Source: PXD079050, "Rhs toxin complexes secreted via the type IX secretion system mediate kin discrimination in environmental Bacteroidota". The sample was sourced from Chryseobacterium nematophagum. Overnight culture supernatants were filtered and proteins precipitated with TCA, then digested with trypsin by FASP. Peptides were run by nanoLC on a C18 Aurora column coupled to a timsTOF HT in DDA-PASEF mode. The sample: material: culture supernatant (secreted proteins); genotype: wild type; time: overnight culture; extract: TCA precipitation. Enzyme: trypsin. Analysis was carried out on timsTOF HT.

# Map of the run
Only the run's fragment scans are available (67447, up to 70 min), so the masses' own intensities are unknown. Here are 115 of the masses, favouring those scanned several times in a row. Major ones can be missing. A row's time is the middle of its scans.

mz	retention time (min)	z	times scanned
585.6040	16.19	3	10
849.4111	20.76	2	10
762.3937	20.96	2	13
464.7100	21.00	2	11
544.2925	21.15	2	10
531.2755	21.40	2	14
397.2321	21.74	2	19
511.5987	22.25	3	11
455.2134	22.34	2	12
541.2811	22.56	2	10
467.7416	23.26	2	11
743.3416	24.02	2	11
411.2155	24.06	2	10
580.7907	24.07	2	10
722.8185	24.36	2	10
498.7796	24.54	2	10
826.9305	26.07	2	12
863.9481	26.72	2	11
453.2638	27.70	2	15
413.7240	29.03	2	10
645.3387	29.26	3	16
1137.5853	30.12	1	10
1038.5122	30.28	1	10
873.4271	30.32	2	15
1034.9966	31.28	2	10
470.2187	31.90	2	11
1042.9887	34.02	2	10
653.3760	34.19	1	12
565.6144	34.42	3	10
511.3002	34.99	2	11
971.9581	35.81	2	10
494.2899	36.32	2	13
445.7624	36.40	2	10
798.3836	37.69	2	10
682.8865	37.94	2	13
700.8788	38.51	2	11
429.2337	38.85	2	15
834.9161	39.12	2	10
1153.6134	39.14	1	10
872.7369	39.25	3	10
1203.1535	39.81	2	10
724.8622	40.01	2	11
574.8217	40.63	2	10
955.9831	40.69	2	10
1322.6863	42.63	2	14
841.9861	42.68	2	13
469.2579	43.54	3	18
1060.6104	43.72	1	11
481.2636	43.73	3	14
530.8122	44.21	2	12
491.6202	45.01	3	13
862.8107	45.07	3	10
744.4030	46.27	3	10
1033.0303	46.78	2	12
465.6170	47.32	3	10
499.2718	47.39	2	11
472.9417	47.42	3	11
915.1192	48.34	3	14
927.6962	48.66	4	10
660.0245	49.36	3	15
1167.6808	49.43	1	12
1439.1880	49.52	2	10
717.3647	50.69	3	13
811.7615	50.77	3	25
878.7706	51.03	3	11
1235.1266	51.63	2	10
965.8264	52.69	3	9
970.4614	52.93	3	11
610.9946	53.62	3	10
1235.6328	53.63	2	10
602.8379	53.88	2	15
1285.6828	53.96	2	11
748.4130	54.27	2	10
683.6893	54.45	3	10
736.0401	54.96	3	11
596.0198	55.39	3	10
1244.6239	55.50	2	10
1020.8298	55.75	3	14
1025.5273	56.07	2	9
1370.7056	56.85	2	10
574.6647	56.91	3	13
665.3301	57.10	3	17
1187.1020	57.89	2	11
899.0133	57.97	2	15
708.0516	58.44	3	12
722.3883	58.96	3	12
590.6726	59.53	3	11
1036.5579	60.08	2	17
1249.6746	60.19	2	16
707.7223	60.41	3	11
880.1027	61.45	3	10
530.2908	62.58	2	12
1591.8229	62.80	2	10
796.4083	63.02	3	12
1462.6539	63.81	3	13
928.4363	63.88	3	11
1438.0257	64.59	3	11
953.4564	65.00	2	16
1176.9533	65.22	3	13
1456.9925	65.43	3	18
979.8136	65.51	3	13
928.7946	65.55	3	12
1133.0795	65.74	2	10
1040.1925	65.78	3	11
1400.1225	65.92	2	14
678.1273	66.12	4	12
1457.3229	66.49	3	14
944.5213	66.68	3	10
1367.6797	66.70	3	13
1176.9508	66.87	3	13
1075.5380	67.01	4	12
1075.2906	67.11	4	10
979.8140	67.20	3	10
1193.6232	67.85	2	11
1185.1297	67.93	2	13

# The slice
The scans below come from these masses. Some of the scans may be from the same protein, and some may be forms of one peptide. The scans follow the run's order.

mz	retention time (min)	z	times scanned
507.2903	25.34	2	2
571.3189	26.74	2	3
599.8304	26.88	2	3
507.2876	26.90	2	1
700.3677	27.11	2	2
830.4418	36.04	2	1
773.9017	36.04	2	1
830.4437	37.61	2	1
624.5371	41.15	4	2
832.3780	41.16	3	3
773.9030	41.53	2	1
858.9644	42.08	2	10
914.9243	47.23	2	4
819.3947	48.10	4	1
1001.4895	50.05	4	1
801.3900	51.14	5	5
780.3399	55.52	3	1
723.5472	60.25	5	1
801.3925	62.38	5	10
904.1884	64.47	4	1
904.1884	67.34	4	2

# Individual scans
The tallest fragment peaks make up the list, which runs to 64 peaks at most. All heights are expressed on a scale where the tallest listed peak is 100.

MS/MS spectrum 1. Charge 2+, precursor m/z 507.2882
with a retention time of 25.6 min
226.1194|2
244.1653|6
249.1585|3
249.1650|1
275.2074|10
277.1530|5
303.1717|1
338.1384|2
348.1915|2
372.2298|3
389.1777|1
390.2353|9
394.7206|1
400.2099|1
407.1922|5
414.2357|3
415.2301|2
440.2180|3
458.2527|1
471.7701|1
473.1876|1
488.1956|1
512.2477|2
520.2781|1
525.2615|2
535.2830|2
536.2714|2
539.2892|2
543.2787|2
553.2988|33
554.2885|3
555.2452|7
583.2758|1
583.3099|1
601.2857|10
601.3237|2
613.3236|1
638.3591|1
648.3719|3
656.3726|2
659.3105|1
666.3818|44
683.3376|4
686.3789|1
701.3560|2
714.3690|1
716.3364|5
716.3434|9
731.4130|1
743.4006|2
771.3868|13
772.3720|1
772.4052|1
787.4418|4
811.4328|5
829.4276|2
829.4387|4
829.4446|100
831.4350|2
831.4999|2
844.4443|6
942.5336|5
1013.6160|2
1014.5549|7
Ion assignments: 829.4446 y6, 666.3818 y5, 553.2988 y4, 275.2074 y2, 390.2353 y3, 555.2452 int YLYD, 811.4328 y6-H2O, 942.5336 y7, 407.1922 int YDK, 277.1530 y4++, 648.3719 y5-H2O, 440.2180 int YLY, 372.2298 y3-H2O, 536.2714 y4-NH3, 348.1915 b3, 535.2830 y4-H2O, 415.2301 y6++, 471.7701 y7++, 520.2781 int LYDK
Match: AIYLYDKK (99%)
Source protein: T9SS C-terminal target domain-containing protein (D1632_04965, A0A3M7LFJ5)

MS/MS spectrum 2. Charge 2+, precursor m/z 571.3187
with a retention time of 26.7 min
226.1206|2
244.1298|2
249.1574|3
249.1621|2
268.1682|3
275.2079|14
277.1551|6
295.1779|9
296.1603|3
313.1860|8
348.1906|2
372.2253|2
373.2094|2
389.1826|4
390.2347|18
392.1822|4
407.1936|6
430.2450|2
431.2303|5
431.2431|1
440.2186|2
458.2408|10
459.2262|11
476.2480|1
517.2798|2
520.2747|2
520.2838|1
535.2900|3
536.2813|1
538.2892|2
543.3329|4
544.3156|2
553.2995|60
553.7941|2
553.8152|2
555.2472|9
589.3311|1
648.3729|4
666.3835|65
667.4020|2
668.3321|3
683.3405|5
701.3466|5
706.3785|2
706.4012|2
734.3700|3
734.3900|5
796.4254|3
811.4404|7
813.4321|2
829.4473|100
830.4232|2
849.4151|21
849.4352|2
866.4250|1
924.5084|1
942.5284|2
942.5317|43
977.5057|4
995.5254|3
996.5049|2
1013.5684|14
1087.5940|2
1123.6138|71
Against scan 1, the neutral mass is about 128.06 Da heavier. Shared peaks include scan 1's y2, y3, y4, y4++, y5, y6 and y7. Shifted by that mass: that scan's b3 to 476.2480 (b4 here).
Ion assignments: 829.4473 y6, 666.3835 y5, 553.2995 y4, 849.4151 b7-H2O, 390.2347 y3, 1013.5684 y8, 275.2079 y2, 459.2262 b4-NH3, 458.2408 b4-H2O, 555.2472 int YLYD, 295.1779 b3-H2O, 313.1860 b3, 811.4404 y6-H2O, 407.1936 int YDK, 277.1551 y4++, 734.3900 b6-H2O, 977.5057 b8-H2O, 648.3729 y5-H2O, 392.1822 int LYD, 296.1603 b3-NH3, 995.5254 b8, 535.2900 y4-H2O, 520.2747 int LYDK, 244.1298 int DK, 373.2094 y3-NH3, 942.5284 y7, 440.2186 int YLY, 348.1906 int AIY, 372.2253 y3-H2O, 589.3311 b5, 476.2480 b4, 924.5084 y7-H2O
Match: QAIYLYDKK (99%)
Source protein: T9SS C-terminal target domain-containing protein (D1632_04965, A0A3M7LFJ5)

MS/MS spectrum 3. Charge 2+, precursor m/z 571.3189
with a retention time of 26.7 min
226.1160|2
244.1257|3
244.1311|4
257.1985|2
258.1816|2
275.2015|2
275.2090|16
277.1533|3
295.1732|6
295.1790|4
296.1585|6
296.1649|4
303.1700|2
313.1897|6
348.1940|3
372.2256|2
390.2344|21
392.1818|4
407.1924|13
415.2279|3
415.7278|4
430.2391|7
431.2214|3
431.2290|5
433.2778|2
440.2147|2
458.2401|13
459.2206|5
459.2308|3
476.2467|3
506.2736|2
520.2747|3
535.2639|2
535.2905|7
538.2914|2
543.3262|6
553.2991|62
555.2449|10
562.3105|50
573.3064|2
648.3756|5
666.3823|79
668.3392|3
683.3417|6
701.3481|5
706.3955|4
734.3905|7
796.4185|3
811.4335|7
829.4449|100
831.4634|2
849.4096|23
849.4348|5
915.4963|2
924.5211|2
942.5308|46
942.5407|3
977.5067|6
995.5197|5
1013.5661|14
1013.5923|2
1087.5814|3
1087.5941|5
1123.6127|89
The same precursor as scan 2 and at about the same time. The peaks in common include scan 2's y2, y3, y4, y4++, y5, y6, y7 and y8.
Ion assignments: 829.4449 y6, 666.3823 y5, 553.2991 y4, 562.3105 prec-H2O++, 942.5308 y7, 849.4096 b7-H2O, 390.2344 y3, 275.2090 y2, 1013.5661 y8, 407.1924 int YDK, 458.2401 b4-H2O, 555.2449 int YLYD, 734.3905 b6-H2O, 535.2905 y4-H2O, 811.4335 y6-H2O, 296.1585 b3-NH3, 313.1897 b3, 977.5067 b8-H2O, 995.5197 b8, 648.3756 y5-H2O, 459.2206 b4-NH3, 392.1818 int LYD, 244.1311 int DK, 295.1790 b3-H2O, 520.2747 int LYDK, 348.1940 int AIY, 277.1533 y4++, 476.2467 b4, 415.2279 y6++, 258.1816 y2-NH3, 372.2256 y3-H2O, 257.1985 y2-H2O, 924.5211 y7-H2O
Match: QAIYLYDKK (99%)
Source protein: T9SS C-terminal target domain-containing protein (D1632_04965, A0A3M7LFJ5)

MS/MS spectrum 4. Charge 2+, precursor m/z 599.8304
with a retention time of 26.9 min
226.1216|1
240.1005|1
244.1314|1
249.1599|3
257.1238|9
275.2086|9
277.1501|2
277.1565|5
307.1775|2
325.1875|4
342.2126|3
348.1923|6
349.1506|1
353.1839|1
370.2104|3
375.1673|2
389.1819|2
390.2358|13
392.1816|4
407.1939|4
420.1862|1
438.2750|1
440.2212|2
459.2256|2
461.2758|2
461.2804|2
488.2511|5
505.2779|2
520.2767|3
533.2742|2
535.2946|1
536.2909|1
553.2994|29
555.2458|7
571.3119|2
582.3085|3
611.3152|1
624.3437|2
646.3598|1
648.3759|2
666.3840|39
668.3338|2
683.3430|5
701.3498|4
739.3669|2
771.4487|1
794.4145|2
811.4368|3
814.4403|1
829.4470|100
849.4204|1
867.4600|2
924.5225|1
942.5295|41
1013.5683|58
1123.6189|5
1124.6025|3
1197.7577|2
Compared with scan 3, the neutral mass is about 57.02 Da heavier. Recurring here: that scan's y2, y3, y4, y5, y6, y7 and y8. Shifted by that mass: scan 3's b3 to 370.2104 (b4 here), b4 to 533.2742 (b5 here).
Ion assignments: 829.4470 y6, 1013.5683 y8, 942.5295 y7, 666.3840 y5, 553.2994 y4, 390.2358 y3, 275.2086 y2, 257.1238 b3, 555.2458 int YLYD, 348.1923 int AIY, 1123.6189 y9-H2O, 277.1565 int IY, 407.1939 int YDK, 392.1816 int LYD, 1124.6025 y9-NH3, 249.1599 int IY-CO, 520.2767 int LYDK, 370.2104 b4, 811.4368 y6-H2O, 342.2126 a4, 440.2212 int YLY, 571.3119 y9++, 461.2758 int AIYL, 533.2742 b5, 505.2779 a5, 648.3759 y5-H2O, 535.2946 y4-H2O, 353.1839 b4-NH3, 924.5225 y7-H2O, 646.3598 b6, 240.1005 b3-NH3, 244.1314 int DK
Match: GQAIYLYDKK (99%)
Source protein: T9SS C-terminal target domain-containing protein (D1632_04965, A0A3M7LFJ5)

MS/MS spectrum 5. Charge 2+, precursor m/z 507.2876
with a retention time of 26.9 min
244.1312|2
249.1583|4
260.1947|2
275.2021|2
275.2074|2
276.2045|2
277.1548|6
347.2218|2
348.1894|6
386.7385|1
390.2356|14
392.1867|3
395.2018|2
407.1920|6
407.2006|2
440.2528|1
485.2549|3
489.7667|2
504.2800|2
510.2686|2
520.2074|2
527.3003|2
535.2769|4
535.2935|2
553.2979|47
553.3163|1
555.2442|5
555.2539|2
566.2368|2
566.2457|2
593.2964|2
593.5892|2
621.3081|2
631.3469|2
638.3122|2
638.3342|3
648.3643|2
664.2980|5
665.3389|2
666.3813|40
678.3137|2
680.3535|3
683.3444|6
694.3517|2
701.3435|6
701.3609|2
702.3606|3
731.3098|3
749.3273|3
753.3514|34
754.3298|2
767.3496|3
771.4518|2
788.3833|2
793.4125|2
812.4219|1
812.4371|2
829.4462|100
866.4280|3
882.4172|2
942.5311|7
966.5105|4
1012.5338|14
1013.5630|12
The same precursor as scan 1. Shared peaks include that scan's b3, y2, y3, y4, y4++, y5, y6 and y7.
Ion assignments: 829.4462 y6, 553.2979 y4, 666.3813 y5, 390.2356 y3, 1013.5630 prec, 942.5311 y7, 348.1894 b3, 277.1548 y4++, 407.1920 int YDK, 555.2442 int YLYD, 275.2074 y2, 648.3643 y5-H2O, 244.1312 int DK, 535.2935 y4-H2O, 812.4219 y6-NH3
Match: AIYLYDKK (99%)
Source protein: T9SS C-terminal target domain-containing protein (D1632_04965, A0A3M7LFJ5)

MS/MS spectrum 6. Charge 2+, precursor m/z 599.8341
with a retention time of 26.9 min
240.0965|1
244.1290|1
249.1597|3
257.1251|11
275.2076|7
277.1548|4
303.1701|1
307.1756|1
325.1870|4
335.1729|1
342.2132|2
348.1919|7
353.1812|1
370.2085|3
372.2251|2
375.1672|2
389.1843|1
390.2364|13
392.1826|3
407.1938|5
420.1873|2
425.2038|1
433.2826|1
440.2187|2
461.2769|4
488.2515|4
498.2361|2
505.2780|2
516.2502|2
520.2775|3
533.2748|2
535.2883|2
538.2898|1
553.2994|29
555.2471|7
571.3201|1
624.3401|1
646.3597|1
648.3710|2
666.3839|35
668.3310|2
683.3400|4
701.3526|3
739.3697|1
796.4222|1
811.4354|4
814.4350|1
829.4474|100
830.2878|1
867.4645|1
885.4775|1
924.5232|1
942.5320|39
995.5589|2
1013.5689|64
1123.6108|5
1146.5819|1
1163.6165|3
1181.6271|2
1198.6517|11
Same precursor as scan 4 and at about the same time. Recurring here: scan 4's y2, y3, y4, y5, y6, y7, y8 and y9++.
Ion assignments: 829.4474 y6, 1013.5689 y8, 942.5320 y7, 666.3839 y5, 553.2994 y4, 390.2364 y3, 257.1251 b3, 1198.6517 prec, 275.2076 y2, 555.2471 int YLYD, 348.1919 int AIY, 1123.6108 y9-H2O, 407.1938 int YDK, 811.4354 y6-H2O, 277.1548 int IY, 461.2769 int AIYL, 392.1826 int LYD, 249.1597 int IY-CO, 370.2085 b4, 520.2775 int LYDK, 342.2132 a4, 535.2883 y4-H2O, 533.2748 b5, 995.5589 y8-H2O, 648.3710 y5-H2O, 372.2251 y3-H2O, 516.2502 b5-NH3, 505.2780 a5, 440.2187 int YLY, 240.0965 b3-NH3, 646.3597 b6, 571.3201 y9++, 924.5232 y7-H2O, 353.1812 b4-NH3, 244.1290 int DK
Match: GQAIYLYDKK (99%)
Source protein: T9SS C-terminal target domain-containing protein (D1632_04965, A0A3M7LFJ5)

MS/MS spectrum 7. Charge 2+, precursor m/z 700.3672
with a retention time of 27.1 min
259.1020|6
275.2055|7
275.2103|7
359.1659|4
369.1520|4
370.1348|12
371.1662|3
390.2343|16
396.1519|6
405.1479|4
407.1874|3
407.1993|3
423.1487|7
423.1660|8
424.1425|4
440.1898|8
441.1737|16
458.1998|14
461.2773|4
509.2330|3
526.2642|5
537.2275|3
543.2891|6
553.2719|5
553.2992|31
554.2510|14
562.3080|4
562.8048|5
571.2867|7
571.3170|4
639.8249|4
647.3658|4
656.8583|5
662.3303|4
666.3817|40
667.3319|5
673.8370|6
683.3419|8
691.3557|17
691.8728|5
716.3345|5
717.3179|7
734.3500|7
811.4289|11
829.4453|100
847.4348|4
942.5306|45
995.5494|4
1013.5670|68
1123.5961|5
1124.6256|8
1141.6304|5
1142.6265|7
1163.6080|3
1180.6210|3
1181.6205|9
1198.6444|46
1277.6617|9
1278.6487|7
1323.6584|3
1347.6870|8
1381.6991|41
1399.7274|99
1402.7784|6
Compared with scan 6, this peptide measures about 201.07 Da heavier. Shared peaks include that scan's y2, y3, y4, y5, y6, y7, y8 and y9++. Moved by the same mass: scan 6's b3 to 458.1998 (b5 here), b4 to 571.2867 (b6 here), b5 to 734.3500 (b7 here), b6 to 847.4348 (b8 here).
Ion assignments: 829.4453 y6, 1399.7274 prec, 1013.5670 y8, 1198.6444 y10, 942.5306 y7, 666.3817 y5, 553.2992 y4, 691.3557 prec-H2O++, 441.1737 b5-NH3, 390.2343 y3, 554.2510 b6-NH3, 458.1998 b5, 370.1348 b4-NH3, 811.4289 y6-H2O, 1181.6205 y10-NH3, 440.1898 b5-H2O, 734.3500 b7, 571.2867 b6, 1142.6265 y9 M+1, 275.2055 y2, 717.3179 b7-NH3, 259.1020 b3, 543.2891 a6, 562.8048 y9-NH3++, 656.8583 y11++, 1141.6304 y9, 716.3345 b7-H2O, 553.2719 b6-H2O, 995.5494 y8-H2O, 847.4348 b8, 369.1520 b4-H2O, 461.2773 int AIYL, 562.3080 y9-H2O++, 571.3170 y9++, 1180.6210 y10-H2O, 371.1662 int NGQA
Match: SNGQAIYLYDKK (99%)
Source protein: T9SS C-terminal target domain-containing protein (D1632_04965, A0A3M7LFJ5)

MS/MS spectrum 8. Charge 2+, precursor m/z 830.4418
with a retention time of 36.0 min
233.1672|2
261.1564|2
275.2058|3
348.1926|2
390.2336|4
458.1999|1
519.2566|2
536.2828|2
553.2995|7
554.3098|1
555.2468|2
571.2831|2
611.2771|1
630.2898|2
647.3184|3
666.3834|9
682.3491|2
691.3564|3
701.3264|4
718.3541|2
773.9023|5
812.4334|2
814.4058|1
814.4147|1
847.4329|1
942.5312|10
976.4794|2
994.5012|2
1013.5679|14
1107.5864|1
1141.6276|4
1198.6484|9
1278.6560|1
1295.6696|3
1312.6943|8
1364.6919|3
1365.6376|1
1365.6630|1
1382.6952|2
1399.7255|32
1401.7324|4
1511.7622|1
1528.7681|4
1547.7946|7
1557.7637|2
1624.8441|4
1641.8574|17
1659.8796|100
Relative to scan 7, this peptide measures about 260.15 Da heavier. Recurring here: scan 7's y2, y3, y4, y5, y7, y8, y9 and y10. Moved by the same mass: that scan's b3 to 519.2566 (b5 here), b5 to 718.3541 (b7 here), b7 to 994.5012 (b9 here), b8 to 1107.5864 (b10 here).
Ion assignments: 1659.8796 prec, 1399.7255 y12, 1013.5679 y8, 942.5312 y7, 666.3834 y5, 1198.6484 y10, 1312.6943 y11, 553.2995 y4, 773.9023 y13++, 390.2336 y3, 701.3264 b7-NH3, 1141.6276 y9, 691.3564 y12-H2O++, 647.3184 b6, 275.2058 y2, 1295.6696 y11-NH3, 718.3541 b7, 630.2898 b6-NH3, 994.5012 b9, 233.1672 a2, 519.2566 b5, 1382.6952 y12-NH3, 348.1926 b3, 555.2468 int YLYD, 814.4058 b8-NH3, 1107.5864 b10
Match: LFSNGQAIYLYDKK (99%)
Source protein: T9SS C-terminal target domain-containing protein (D1632_04965, A0A3M7LFJ5)

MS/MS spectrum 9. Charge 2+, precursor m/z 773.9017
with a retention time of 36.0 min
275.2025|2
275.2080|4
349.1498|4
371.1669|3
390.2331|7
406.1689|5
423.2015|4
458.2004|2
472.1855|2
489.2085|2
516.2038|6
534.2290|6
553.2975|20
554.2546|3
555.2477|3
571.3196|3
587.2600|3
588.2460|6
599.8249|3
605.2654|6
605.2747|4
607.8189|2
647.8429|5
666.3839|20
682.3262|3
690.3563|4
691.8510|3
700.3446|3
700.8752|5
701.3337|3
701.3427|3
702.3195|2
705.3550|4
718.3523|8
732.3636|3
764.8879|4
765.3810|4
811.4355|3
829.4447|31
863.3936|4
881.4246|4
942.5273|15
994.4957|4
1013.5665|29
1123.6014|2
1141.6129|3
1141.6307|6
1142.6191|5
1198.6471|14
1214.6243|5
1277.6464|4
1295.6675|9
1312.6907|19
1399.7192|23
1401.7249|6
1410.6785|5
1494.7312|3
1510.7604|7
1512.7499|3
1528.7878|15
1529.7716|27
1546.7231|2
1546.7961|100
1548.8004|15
Compared with scan 8, the neutral mass is about 113.08 Da lighter. The peaks in common include that scan's y4, y5, y7, y8, y9, y10, y11 and y12. Moved by the same mass: scan 8's b5 to 406.1689 (b4 here), b6 to 534.2290 (b5 here), b7 to 605.2654 (b6 here), b9 to 881.4246 (b8 here), b10 to 994.4957 (b9 here).
Ion assignments: 1546.7961 prec, 829.4447 y6, 1013.5665 y8, 1399.7192 y12, 553.2975 y4, 666.3839 y5, 1312.6907 y11, 942.5273 y7, 1198.6471 y10, 1295.6675 y11-NH3, 718.3523 b7, 390.2331 y3, 1141.6307 y9, 605.2654 b6, 588.2460 b6-NH3, 534.2290 b5, 406.1689 b4, 647.8429 y11-H2O++, 881.4246 b8, 994.4957 b9, 275.2080 y2, 349.1498 b3, 765.3810 prec-NH3++, 863.3936 b8-H2O, 690.3563 a7, 764.8879 prec-H2O++, 587.2600 b6-H2O, 599.8249 y10++, 555.2477 int YLYD, 811.4355 y6-H2O, 701.3337 b7-NH3, 571.3196 y9++, 371.1669 int NGQA, 700.3446 b7-H2O, 1123.6014 y9-H2O
Match: FSNGQAIYLYDKK (99%)
Source protein: T9SS C-terminal target domain-containing protein (D1632_04965, A0A3M7LFJ5)

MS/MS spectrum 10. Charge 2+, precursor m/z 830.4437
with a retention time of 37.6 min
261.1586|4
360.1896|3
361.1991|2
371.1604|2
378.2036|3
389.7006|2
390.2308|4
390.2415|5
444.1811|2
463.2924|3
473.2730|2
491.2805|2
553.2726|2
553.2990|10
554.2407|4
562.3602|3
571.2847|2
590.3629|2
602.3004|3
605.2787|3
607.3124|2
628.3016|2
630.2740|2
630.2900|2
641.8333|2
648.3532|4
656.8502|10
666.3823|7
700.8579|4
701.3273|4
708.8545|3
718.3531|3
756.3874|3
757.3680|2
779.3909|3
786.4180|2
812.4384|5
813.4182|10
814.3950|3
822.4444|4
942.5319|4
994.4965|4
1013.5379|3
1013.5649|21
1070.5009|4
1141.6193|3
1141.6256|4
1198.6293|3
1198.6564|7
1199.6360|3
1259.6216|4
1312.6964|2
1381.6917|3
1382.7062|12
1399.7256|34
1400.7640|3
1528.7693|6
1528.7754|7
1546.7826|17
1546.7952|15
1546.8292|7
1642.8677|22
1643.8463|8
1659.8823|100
Same precursor as scan 8, but 2 min later. The peaks in common include that scan's y4, y5, y7, y8, y9, y10, y11 and y12.
Ion assignments: 1659.8823 prec, 1399.7256 y12, 1013.5649 y8, 1546.7952 y13, 1382.7062 y12-NH3, 813.4182 b8-H2O, 553.2990 y4, 656.8502 y11++, 1198.6564 y10, 666.3823 y5, 1528.7754 y13-H2O, 390.2415 int IYL, 390.2308 y3, 942.5319 y7, 994.4965 b9, 701.3273 b7-NH3, 261.1586 b2, 1141.6256 y9, 718.3531 b7, 1312.6964 y11, 630.2900 b6-NH3
Match: LFSNGQAIYLYDKK (99%)
Source protein: T9SS C-terminal target domain-containing protein (D1632_04965, A0A3M7LFJ5)

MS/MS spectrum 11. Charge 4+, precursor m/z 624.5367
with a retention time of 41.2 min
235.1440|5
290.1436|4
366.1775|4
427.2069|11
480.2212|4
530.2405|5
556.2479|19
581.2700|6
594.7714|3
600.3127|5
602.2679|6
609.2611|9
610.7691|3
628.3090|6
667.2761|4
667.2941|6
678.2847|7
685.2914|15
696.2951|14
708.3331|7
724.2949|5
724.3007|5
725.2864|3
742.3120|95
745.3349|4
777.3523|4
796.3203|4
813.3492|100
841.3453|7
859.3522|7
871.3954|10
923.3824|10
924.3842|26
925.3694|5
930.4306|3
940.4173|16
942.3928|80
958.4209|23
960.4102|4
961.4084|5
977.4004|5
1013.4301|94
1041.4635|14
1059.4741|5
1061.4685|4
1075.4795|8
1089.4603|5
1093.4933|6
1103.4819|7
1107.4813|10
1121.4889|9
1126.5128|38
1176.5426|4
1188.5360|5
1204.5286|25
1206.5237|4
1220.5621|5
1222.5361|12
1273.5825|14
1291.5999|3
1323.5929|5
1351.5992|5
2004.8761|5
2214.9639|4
Ion assignments: 813.3492 y7, 742.3120 y6, 1013.4301 y9, 942.3928 y8, 1126.5128 y10, 924.3842 y8-H2O, 1204.5286 b10-H2O, 958.4209 b8, 556.2479 y4, 940.4173 b8-H2O, 685.2914 y5, 1273.5825 y11, 1222.5361 b10, 427.2069 y3, 871.3954 b7, 1121.4889 b9, 1103.4819 b19++, 1093.4933 a9, 628.3090 b5, 1351.5992 b11-H2O, 925.3694 y8-NH3, 2004.8761 y17, 1059.4741 y18++, 724.3007 y6-H2O, 530.2405 y18++++, 235.1440 a2, 600.3127 a5, 480.2212 int DLHN, 796.3203 y7-NH3, 366.1775 int DLH, 667.2761 y5-H2O, 2214.9639 y19-H2O, 290.1436 y2, 725.2864 y6-NH3, 930.4306 a8
Match: YVDLHNESYTFLAEAGEEHDR (99%)
Source protein: T9SS C-terminal target domain-containing protein (D1632_04965, A0A3M7LFJ5)

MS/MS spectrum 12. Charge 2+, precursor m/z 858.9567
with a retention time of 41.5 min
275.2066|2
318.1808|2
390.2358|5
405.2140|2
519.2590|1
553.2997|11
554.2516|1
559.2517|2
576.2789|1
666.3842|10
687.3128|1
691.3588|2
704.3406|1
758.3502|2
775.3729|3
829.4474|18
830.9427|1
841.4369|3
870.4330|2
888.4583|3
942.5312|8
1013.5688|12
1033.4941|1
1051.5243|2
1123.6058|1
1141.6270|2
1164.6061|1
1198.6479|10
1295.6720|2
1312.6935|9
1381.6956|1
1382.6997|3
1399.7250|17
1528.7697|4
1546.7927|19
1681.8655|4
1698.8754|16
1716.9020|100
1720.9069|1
Compared with scan 10, this peptide measures about 57.03 Da heavier. Shared peaks include scan 10's y5, y7, y8, y9, y10, y11, y12 and y13. Moved by the same mass: scan 10's b2 to 318.1808 (b3 here), b7 to 775.3729 (b8 here), b9 to 1051.5243 (b10 here).
Ion assignments: 1716.9020 prec, 1546.7927 y13, 829.4474 y6, 1399.7250 y12, 1013.5688 y8, 553.2997 y4, 1198.6479 y10, 666.3842 y5, 1312.6935 y11, 942.5312 y7, 390.2358 y3, 1528.7697 y13-H2O, 1382.6997 y12-NH3, 888.4583 b9, 775.3729 b8, 275.2066 y2, 758.3502 b8-NH3, 1051.5243 b10, 405.2140 b4, 559.2517 b6-NH3, 1141.6270 y9, 1295.6720 y11-NH3, 318.1808 b3, 691.3588 y12-H2O++, 576.2789 b6, 687.3128 b7-NH3, 1164.6061 b11, 704.3406 b7, 519.2590 b5
Match: GLFSNGQAIYLYDKK (99%)
Source protein: T9SS C-terminal target domain-containing protein (D1632_04965, A0A3M7LFJ5)

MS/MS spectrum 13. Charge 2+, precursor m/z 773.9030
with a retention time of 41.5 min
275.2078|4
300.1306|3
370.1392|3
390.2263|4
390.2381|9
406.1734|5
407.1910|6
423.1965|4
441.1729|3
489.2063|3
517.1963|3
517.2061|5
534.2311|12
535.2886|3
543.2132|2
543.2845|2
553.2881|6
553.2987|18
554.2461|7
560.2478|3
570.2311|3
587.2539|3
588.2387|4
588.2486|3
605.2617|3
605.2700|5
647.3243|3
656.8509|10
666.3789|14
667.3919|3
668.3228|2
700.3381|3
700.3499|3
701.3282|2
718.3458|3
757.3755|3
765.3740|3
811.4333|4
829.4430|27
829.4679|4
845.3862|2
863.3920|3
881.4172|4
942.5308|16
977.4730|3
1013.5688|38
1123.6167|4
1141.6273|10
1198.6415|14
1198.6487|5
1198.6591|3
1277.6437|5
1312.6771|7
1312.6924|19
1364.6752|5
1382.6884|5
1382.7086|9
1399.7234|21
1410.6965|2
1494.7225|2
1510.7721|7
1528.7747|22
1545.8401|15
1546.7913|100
Same precursor as scan 9, but 5 min later. The peaks in common include that scan's y5, y6, y7, y8, y9, y10, y11 and y12.
Ion assignments: 1546.7913 prec, 1013.5688 y8, 829.4430 y6, 1399.7234 y12, 1312.6924 y11, 553.2987 y4, 942.5308 y7, 666.3789 y5, 534.2311 b5, 656.8509 y11++, 1141.6273 y9, 390.2381 y3, 407.1910 int YDK, 406.1734 b4, 605.2700 b6, 1198.6487 y10, 1382.6884 b12-H2O, 517.2061 b5-NH3, 588.2387 b6-NH3, 275.2078 y2, 881.4172 b8, 811.4333 y6-H2O, 1123.6167 y9-H2O, 535.2886 y4-H2O, 587.2539 b6-H2O, 977.4730 b9-NH3, 700.3381 b7-H2O, 300.1306 int NGQ, 701.3282 b7-NH3
Match: FSNGQAIYLYDKK (99%)
Source protein: T9SS C-terminal target domain-containing protein (D1632_04965, A0A3M7LFJ5)

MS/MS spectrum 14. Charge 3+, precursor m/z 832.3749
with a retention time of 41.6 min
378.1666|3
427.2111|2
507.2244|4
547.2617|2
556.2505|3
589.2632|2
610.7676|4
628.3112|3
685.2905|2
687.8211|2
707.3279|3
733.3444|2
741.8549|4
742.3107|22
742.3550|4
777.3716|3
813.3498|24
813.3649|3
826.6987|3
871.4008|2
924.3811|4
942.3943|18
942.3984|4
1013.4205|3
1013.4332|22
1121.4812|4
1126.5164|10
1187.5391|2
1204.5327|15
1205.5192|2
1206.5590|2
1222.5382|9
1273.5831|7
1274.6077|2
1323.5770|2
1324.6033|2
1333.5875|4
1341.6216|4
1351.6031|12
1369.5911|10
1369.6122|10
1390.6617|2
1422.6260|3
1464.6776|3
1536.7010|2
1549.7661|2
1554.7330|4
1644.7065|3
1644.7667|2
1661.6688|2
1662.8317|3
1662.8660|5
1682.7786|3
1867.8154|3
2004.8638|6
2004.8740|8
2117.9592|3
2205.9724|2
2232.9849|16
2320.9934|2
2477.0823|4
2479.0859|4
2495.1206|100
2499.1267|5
The same neutral mass as scan 11, at another charge and at about the same time. Shared peaks include that scan's y5, y6, y7, y8, y9, y10, y11 and y17.
Ion assignments: 2495.1206 prec, 813.3498 y7, 742.3107 y6, 1013.4332 y9, 942.3943 y8, 2232.9849 y19, 1204.5327 b10-H2O, 1351.6031 b11-H2O, 1369.6122 b11, 1126.5164 y10, 1222.5382 b10, 1273.5831 y11, 2004.8638 y17, 742.3550 b6, 1341.6216 a11, 1121.4812 b9, 741.8549 b12++, 507.2244 y9++, 924.3811 y8-H2O, 628.3112 b5, 826.6987 prec-NH3+++, 1464.6776 b12-H2O, 1867.8154 y16, 2117.9592 y18, 556.2505 y4, 378.1666 b3, 1682.7786 b14, 777.3716 b13++, 2205.9724 b19, 733.3444 b12-NH3++, 871.4008 b7, 1536.7010 b13-NH3, 685.2905 y5, 427.2111 y3, 2320.9934 b20, 687.8211 y12++, 1205.5192 b10-NH3
Match: YVDLHNESYTFLAEAGEEHDR (99%)
Source protein: T9SS C-terminal target domain-containing protein (D1632_04965, A0A3M7LFJ5)

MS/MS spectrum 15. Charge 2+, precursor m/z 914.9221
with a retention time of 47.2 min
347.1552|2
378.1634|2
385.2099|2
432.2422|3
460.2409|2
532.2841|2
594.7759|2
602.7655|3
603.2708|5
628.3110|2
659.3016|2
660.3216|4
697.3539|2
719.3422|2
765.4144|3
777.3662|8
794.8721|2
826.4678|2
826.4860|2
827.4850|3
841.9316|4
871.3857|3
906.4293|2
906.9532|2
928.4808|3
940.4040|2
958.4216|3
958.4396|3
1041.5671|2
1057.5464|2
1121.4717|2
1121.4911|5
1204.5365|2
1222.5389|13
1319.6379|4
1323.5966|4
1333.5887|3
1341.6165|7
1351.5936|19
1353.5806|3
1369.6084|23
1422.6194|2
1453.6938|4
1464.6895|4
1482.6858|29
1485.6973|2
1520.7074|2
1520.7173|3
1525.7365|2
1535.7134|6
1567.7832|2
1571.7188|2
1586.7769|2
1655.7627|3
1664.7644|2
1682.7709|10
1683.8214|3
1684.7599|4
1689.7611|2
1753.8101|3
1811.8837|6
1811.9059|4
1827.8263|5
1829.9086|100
Against scan 14, this peptide measures about 666.27 Da lighter. Shared peaks include scan 14's b3, b5, b7, b9, b10, b11, b13++ and b14. Shifted by that mass: that scan's y9 to 347.1552 (y4 here), y10 to 460.2409 (y5 here).
Ion assignments: 1482.6858 b12, 1369.6084 b11, 1351.5936 b11-H2O, 1222.5389 b10, 1682.7709 b14, 777.3662 b13++, 1341.6165 a11, 1535.7134 b13-H2O, 1121.4911 b9, 1464.6895 b12-H2O, 871.3857 b7, 958.4216 b8, 1753.8101 b15, 958.4396 y9, 602.7655 b10-H2O++, 347.1552 y4, 1204.5365 b10-H2O, 385.2099 int LAEA, 940.4040 b8-H2O, 628.3110 b5, 1664.7644 b14-H2O, 378.1634 b3, 460.2409 y5
Match: YVDLHNESYTFLAEAG (99%)
Source protein: T9SS C-terminal target domain-containing protein (D1632_04965, A0A3M7LFJ5)

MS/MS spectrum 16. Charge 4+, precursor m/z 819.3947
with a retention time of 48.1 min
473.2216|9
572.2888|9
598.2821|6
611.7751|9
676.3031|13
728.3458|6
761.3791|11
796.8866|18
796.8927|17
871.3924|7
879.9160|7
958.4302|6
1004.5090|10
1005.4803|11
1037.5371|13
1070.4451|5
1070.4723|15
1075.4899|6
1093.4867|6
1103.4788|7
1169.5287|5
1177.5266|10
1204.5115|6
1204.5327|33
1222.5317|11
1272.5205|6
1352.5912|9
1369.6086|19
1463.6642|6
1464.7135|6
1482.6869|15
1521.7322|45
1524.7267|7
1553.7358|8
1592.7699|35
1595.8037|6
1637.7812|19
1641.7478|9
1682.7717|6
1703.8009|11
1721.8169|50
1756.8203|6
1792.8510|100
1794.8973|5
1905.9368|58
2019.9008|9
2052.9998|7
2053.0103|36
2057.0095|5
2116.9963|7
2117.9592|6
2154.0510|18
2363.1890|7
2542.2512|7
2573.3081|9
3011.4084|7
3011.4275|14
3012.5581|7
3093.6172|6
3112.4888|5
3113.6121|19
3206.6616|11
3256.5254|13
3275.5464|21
Against scan 11, the neutral mass is about 779.43 Da heavier. The peaks in common include that scan's b7, b8, b10 and b19++. Shifted by that mass: that scan's y5 to 1464.7135 (y11 here), y6 to 1521.7322 (y12 here), y7 to 1592.7699 (y13 here), y8 to 1721.8169 (y14 here), y9 to 1792.8510 (y15 here).
Ion assignments: 1792.8510 y15, 1905.9368 y16, 1721.8169 y14, 1521.7322 y12, 1592.7699 y13, 1204.5327 b10-H2O, 1637.7812 prec++, 1369.6086 b11, 2154.0510 y18, 796.8866 y13++, 1482.6869 b12, 676.3031 b11-H2O++, 1703.8009 y14-H2O, 1222.5317 b10, 761.3791 y12++, 611.7751 b10++, 1352.5912 b11-NH3, 1553.7358 b13, 871.3924 b7, 1103.4788 b19++, 2052.9998 y17, 598.2821 y15+++, 1464.7135 y11, 958.4302 b8, 1682.7717 b14
Match: YVDLHNESYTFLAEAGEEHDRFEIVYK (90%)
Source protein: T9SS C-terminal target domain-containing protein (D1632_04965, A0A3M7LFJ5)

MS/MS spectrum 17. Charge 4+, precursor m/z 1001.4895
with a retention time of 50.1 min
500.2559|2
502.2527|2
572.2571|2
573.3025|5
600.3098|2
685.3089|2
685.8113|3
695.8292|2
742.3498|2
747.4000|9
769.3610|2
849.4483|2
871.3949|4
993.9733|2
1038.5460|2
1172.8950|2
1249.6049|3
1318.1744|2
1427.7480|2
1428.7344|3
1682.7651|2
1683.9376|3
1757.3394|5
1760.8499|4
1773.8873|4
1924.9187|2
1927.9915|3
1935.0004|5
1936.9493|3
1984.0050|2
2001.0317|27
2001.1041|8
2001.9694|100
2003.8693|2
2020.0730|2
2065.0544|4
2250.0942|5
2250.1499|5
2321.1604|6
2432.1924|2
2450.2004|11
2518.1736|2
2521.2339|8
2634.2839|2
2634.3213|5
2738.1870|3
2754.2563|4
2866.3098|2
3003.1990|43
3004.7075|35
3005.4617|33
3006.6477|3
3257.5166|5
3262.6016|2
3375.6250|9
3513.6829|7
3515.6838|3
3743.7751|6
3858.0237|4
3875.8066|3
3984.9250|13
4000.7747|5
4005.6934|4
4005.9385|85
Compared with scan 16, the neutral mass is about 728.38 Da heavier. Shared peaks include scan 16's b7 and b14. Shifted by that mass: that scan's y12 to 2250.0942 (y18 here), y13 to 2321.1604 (y19 here), y14 to 2450.2004 (y20 here), y15 to 2521.2339 (y21 here), y16 to 2634.3213 (y22 here).
Ion assignments: 2001.9694 prec++, 2450.2004 y20, 747.4000 y6, 3375.6250 y28, 2521.2339 y21, 2321.1604 y19, 2250.0942 y18, 1935.0004 y15, 2634.3213 y22, 871.3949 b7, 685.8113 b11++ M+1, 2432.1924 y20-H2O, 685.3089 b11++, 1682.7651 b14, 742.3498 b6, 2866.3098 b24, 1038.5460 y8
Match: YVDLHNESYTFLAEAGEEHDRFEIVYKPELFNK (90%)
Source protein: T9SS C-terminal target domain-containing protein (D1632_04965, A0A3M7LFJ5)

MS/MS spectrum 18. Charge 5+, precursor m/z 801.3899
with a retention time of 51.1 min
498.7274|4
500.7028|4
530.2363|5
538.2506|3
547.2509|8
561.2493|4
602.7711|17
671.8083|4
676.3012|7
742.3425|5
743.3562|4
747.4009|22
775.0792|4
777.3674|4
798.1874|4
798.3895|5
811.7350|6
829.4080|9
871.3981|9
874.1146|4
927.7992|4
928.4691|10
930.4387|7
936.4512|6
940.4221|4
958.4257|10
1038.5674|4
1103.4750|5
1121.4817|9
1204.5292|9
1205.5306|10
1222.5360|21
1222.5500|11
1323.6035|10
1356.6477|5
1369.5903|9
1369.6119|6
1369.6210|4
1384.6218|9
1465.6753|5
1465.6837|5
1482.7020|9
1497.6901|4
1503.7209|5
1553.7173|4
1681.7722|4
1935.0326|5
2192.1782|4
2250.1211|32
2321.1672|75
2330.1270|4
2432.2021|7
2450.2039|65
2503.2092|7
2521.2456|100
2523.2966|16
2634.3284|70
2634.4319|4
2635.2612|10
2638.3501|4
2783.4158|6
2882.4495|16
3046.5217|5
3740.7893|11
Same neutral mass as scan 17, in a different charge state. Recurring here: that scan's y6, y8, y15, y18, y19, y20, y21 and y22.
Ion assignments: 2521.2456 y21, 2321.1672 y19, 2634.3284 y22, 2450.2039 y20, 2250.1211 y18, 747.4009 y6, 1222.5360 b10, 602.7711 b10-H2O++, 2882.4495 y24, 3740.7893 y31, 958.4257 b8, 1205.5306 b10-NH3, 1121.4817 b9, 871.3981 b7, 1204.5292 b10-H2O, 1482.7020 b12, 2432.2021 y20-H2O, 930.4387 a8, 676.3012 b11-H2O++, 2503.2092 y21-H2O, 1369.6119 b11, 1935.0326 y15, 1103.4750 b19++, 742.3425 b6, 1465.6753 b12-NH3, 927.7992 y23+++, 561.2493 b9++, 1553.7173 b13, 1038.5674 y8, 940.4221 b8-H2O, 777.3674 b13++
Match: YVDLHNESYTFLAEAGEEHDRFEIVYKPELFNK (90%)
Source protein: T9SS C-terminal target domain-containing protein (D1632_04965, A0A3M7LFJ5)

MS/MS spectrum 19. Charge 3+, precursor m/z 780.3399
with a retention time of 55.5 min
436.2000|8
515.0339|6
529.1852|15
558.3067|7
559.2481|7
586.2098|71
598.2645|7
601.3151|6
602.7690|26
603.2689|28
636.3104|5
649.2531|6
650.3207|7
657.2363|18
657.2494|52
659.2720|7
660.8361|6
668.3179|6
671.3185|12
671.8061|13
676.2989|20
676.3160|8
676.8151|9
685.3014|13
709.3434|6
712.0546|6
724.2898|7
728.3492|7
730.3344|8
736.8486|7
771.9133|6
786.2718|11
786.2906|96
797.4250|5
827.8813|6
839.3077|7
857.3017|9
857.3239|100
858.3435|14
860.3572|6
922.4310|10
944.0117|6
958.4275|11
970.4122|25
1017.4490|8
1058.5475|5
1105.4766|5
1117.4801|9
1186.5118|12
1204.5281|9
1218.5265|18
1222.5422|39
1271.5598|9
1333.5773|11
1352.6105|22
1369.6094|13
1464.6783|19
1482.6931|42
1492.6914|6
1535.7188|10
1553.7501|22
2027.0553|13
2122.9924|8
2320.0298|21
Relative to scan 14, this peptide measures about 156.11 Da lighter. Recurring here: scan 14's b10 and b11. Moved by the same mass: that scan's y5 to 529.1852 (y4 here), y6 to 586.2098 (y5 here), y7 to 657.2494 (y6 here), y8 to 786.2906 (y7 here), y9 to 857.3239 (y8 here).
Ion assignments: 857.3239 y8, 786.2906 y7, 586.2098 y5, 657.2494 y6, 1482.6931 b12, 1222.5422 b10, 603.2689 b10-H2O++ M+1, 602.7690 b10-H2O++, 970.4122 y9, 676.2989 b11-H2O++, 1464.6783 b12-H2O, 1218.5265 y11, 529.1852 y4, 685.3014 b11++, 1369.6094 b11, 958.4275 b8, 1535.7188 b13-H2O, 1117.4801 y10, 1204.5281 b10-H2O, 436.2000 b7++, 839.3077 y8-H2O, 559.2481 y10++
Match: YVDLHNESYTFLAEAGEEHD (99%)
Source protein: T9SS C-terminal target domain-containing protein (D1632_04965, A0A3M7LFJ5)

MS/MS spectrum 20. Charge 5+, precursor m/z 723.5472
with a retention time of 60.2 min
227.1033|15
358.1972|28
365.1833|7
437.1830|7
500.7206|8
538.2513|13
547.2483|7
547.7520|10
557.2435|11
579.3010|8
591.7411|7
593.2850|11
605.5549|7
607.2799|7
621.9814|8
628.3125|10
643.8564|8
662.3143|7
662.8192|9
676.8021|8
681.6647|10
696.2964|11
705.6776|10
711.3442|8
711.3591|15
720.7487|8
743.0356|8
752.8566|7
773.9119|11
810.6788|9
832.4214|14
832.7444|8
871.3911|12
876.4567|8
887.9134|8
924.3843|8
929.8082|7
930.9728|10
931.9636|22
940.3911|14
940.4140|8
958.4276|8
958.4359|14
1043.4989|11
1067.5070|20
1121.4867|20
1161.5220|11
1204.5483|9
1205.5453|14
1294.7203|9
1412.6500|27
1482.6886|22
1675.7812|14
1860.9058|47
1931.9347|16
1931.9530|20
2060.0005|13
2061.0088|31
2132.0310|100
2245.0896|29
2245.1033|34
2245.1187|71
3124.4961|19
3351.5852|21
Relative to scan 16, this peptide measures about 339.15 Da heavier. Shared peaks include that scan's b7, b8 and b12. Shifted by that mass, divided by the ion's charge: scan 16's y12 to 1860.9058 (y15 here), y12++ to 930.9728 (y15++ here), y13 to 1931.9530 (y16 here), y14 to 2061.0088 (y17 here), y15 to 2132.0310 (y18 here).
Ion assignments: 2132.0310 y18, 2245.1187 y19, 1860.9058 y15, 2061.0088 y17, 358.1972 y3, 1482.6886 b12, 3351.5852 y28, 1121.4867 b9, 1931.9530 y16, 227.1033 int PE, 871.3911 b7, 1043.4989 b26+++, 1161.5220 b29+++, 930.9728 y15++, 628.3125 b5, 1204.5483 b10-H2O, 940.4140 b8-H2O, 676.8021 b11-NH3++, 711.3442 y18+++, 958.4276 b8
Match: YVDLHNESYTFLAEAGEEHDRFEIVYKPEL (90%)
Source protein: T9SS C-terminal target domain-containing protein (D1632_04965, A0A3M7LFJ5)

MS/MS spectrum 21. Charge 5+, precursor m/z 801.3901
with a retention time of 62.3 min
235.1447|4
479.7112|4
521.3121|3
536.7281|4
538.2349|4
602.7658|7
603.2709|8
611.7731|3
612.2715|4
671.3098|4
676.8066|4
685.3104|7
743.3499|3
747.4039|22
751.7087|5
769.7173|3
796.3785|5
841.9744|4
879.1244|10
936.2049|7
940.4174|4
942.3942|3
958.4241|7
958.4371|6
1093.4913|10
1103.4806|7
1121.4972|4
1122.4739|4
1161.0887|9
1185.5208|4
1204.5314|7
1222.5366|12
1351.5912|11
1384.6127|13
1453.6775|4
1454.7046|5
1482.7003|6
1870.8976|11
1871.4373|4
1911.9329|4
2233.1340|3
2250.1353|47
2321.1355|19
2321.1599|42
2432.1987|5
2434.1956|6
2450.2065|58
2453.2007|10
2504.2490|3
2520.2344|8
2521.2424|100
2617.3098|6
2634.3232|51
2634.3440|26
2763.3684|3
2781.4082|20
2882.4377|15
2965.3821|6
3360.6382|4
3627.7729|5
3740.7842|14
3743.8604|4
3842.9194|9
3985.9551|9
Same precursor as scan 18, but 11 min later. Recurring here: scan 18's y6, y18, y19, y20, y21, y22, y24 and y31.
Ion assignments: 2521.2424 y21, 2450.2065 y20, 2634.3232 y22, 2250.1353 y18, 2321.1599 y19, 747.4039 y6, 2781.4082 y23, 2882.4377 y24, 3740.7842 y31, 1222.5366 b10, 1351.5912 b11-H2O, 1870.8976 y31++, 1093.4913 a9, 1161.0887 y19++, 603.2709 b10-NH3++, 1204.5314 b10-H2O, 685.3104 b11++, 958.4241 b8, 602.7658 b10-H2O++, 1103.4806 b19++, 1482.7003 b12, 2965.3821 b25, 2617.3098 y22-NH3, 1454.7046 a12, 2432.1987 y20-H2O, 841.9744 y13++, 1911.9329 y32-NH3++, 479.7112 b8++, 612.2715 b10++ M+1, 940.4174 b8-H2O, 1121.4972 b9, 235.1447 a2, 538.2349 int EHDR, 676.8066 b11-NH3++, 2763.3684 y23-H2O, 2504.2490 y21-NH3, 521.3121 y4, 611.7731 b10++, 2233.1340 y18-NH3
Match: YVDLHNESYTFLAEAGEEHDRFEIVYKPELFNK (90%)
Source protein: T9SS C-terminal target domain-containing protein (D1632_04965, A0A3M7LFJ5)

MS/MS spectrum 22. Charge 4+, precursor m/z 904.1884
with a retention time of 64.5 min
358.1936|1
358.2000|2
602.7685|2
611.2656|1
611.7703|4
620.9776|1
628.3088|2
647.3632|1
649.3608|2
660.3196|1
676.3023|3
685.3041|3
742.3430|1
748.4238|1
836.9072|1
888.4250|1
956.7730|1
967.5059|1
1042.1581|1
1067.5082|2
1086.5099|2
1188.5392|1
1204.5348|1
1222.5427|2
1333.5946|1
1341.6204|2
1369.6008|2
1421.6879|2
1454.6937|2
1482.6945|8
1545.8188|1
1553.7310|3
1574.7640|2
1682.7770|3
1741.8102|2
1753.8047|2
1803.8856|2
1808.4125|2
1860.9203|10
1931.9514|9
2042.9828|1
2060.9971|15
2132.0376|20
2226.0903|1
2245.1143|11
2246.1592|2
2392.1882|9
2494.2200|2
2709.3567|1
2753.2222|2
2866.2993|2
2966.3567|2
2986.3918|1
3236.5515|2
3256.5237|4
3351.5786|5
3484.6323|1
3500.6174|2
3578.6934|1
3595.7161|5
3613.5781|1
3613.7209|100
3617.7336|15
The same neutral mass as scan 20, at another charge, but 4 min later. Shared peaks include that scan's b12, y3, y15, y16, y17, y18, y19 and y28.
Ion assignments: 3613.7209 prec, 2132.0376 y18, 2060.9971 y17, 2245.1143 y19, 1860.9203 y15, 2392.1882 y20, 1931.9514 y16, 1482.6945 b12, 3351.5786 y28, 611.7703 b10++, 3256.5237 b27, 1682.7770 b14, 1553.7310 b13, 676.3023 b11-H2O++, 685.3041 b11++, 1369.6008 b11, 1341.6204 a11, 1803.8856 y14, 1222.5427 b10, 1454.6937 a12, 2866.2993 b24, 358.2000 y3, 602.7685 b10-H2O++, 2753.2222 b23, 628.3088 b5, 649.3608 y5, 1741.8102 b29++, 1753.8047 b15, 3236.5515 y27, 1204.5348 b10-H2O, 1545.8188 y12, 647.3632 y10++, 2042.9828 y17-H2O, 748.4238 y6, 2986.3918 y25, 742.3430 b6, 620.9776 y15+++
Match: YVDLHNESYTFLAEAGEEHDRFEIVYKPEL (99%)
Source protein: T9SS C-terminal target domain-containing protein (D1632_04965, A0A3M7LFJ5)

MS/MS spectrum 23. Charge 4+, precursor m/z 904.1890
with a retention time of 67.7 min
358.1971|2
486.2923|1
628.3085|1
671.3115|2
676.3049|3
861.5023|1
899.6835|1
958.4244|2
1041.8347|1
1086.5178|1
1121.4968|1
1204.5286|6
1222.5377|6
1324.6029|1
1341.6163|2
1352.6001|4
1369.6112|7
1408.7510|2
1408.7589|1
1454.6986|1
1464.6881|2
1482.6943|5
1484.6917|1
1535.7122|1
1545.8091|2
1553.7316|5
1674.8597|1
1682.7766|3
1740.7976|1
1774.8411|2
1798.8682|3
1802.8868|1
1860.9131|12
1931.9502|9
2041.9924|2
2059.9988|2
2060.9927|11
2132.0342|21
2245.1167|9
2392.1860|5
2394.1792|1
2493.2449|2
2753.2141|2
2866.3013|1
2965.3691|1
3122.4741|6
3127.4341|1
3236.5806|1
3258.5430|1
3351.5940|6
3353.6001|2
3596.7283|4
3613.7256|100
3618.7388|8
The same precursor as scan 22, but 3 min later. The peaks in common include scan 22's y15, y16, y17, y18, y19, y20, y27 and y28.
Ion assignments: 3613.7256 prec, 2132.0342 y18, 1860.9131 y15, 2060.9927 y17, 1931.9502 y16, 2245.1167 y19, 1369.6112 b11, 3351.5940 y28, 1204.5286 b10-H2O, 1222.5377 b10, 1482.6943 b12, 2392.1860 y20, 1553.7316 b13, 1682.7766 b14, 676.3049 b11-H2O++, 358.1971 y3, 3353.6001 b28, 1341.6163 a11, 2493.2449 y21, 2753.2141 b23, 958.4244 b8, 1408.7510 y11, 1464.6881 b12-H2O, 1545.8091 y12, 2866.3013 b24, 1674.8597 y13, 3236.5806 y27, 1484.6917 y25-H2O++, 628.3085 b5, 1535.7122 b13-H2O, 1121.4968 b9, 2965.3691 b25, 1041.8347 y26+++, 486.2923 y4, 899.6835 prec-H2O++++, 1454.6986 a12, 861.5023 y7
Match: YVDLHNESYTFLAEAGEEHDRFEIVYKPEL (99%)
Source protein: T9SS C-terminal target domain-containing protein (D1632_04965, A0A3M7LFJ5)

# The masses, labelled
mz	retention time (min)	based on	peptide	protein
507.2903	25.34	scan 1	AIYLYDKK	T9SS C-terminal target domain-containing protein (A0A3M7LFJ5)
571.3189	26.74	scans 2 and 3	QAIYLYDKK	T9SS C-terminal target domain-containing protein (A0A3M7LFJ5)
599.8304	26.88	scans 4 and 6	GQAIYLYDKK	T9SS C-terminal target domain-containing protein (A0A3M7LFJ5)
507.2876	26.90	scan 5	AIYLYDKK	T9SS C-terminal target domain-containing protein (A0A3M7LFJ5)
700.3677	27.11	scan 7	SNGQAIYLYDKK	T9SS C-terminal target domain-containing protein (A0A3M7LFJ5)
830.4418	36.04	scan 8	LFSNGQAIYLYDKK	T9SS C-terminal target domain-containing protein (A0A3M7LFJ5)
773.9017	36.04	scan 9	FSNGQAIYLYDKK	T9SS C-terminal target domain-containing protein (A0A3M7LFJ5)
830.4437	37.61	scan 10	LFSNGQAIYLYDKK	T9SS C-terminal target domain-containing protein (A0A3M7LFJ5)
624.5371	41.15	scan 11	YVDLHNESYTFLAEAGEEHDR	T9SS C-terminal target domain-containing protein (A0A3M7LFJ5)
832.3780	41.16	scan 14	YVDLHNESYTFLAEAGEEHDR	T9SS C-terminal target domain-containing protein (A0A3M7LFJ5)
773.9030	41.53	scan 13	FSNGQAIYLYDKK	T9SS C-terminal target domain-containing protein (A0A3M7LFJ5)
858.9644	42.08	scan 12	GLFSNGQAIYLYDKK	T9SS C-terminal target domain-containing protein (A0A3M7LFJ5)
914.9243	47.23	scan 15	YVDLHNESYTFLAEAG	T9SS C-terminal target domain-containing protein (A0A3M7LFJ5)
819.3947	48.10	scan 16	YVDLHNESYTFLAEAGEEHDRFEIVYK	T9SS C-terminal target domain-containing protein (A0A3M7LFJ5)
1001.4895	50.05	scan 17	YVDLHNESYTFLAEAGEEHDRFEIVYKPELFNK	T9SS C-terminal target domain-containing protein (A0A3M7LFJ5)
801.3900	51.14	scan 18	YVDLHNESYTFLAEAGEEHDRFEIVYKPELFNK	T9SS C-terminal target domain-containing protein (A0A3M7LFJ5)
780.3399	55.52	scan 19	YVDLHNESYTFLAEAGEEHD	T9SS C-terminal target domain-containing protein (A0A3M7LFJ5)
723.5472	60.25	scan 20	YVDLHNESYTFLAEAGEEHDRFEIVYKPEL	T9SS C-terminal target domain-containing protein (A0A3M7LFJ5)
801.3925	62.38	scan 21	YVDLHNESYTFLAEAGEEHDRFEIVYKPELFNK	T9SS C-terminal target domain-containing protein (A0A3M7LFJ5)
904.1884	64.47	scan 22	YVDLHNESYTFLAEAGEEHDRFEIVYKPEL	T9SS C-terminal target domain-containing protein (A0A3M7LFJ5)
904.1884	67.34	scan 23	YVDLHNESYTFLAEAGEEHDRFEIVYKPEL	T9SS C-terminal target domain-containing protein (A0A3M7LFJ5)

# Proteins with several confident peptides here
- Scans 1, 2, 3, 4, 5, 6, 7, 8, 9, 10, 11, 12, 13, 14, 15, 16, 17, 18, 19, 20, 21, 22 and 23: 13 peptides of T9SS C-terminal target domain-containing protein (D1632_04965, A0A3M7LFJ5). These scans cover residues 677-691 and 695-727 of its 806 residues.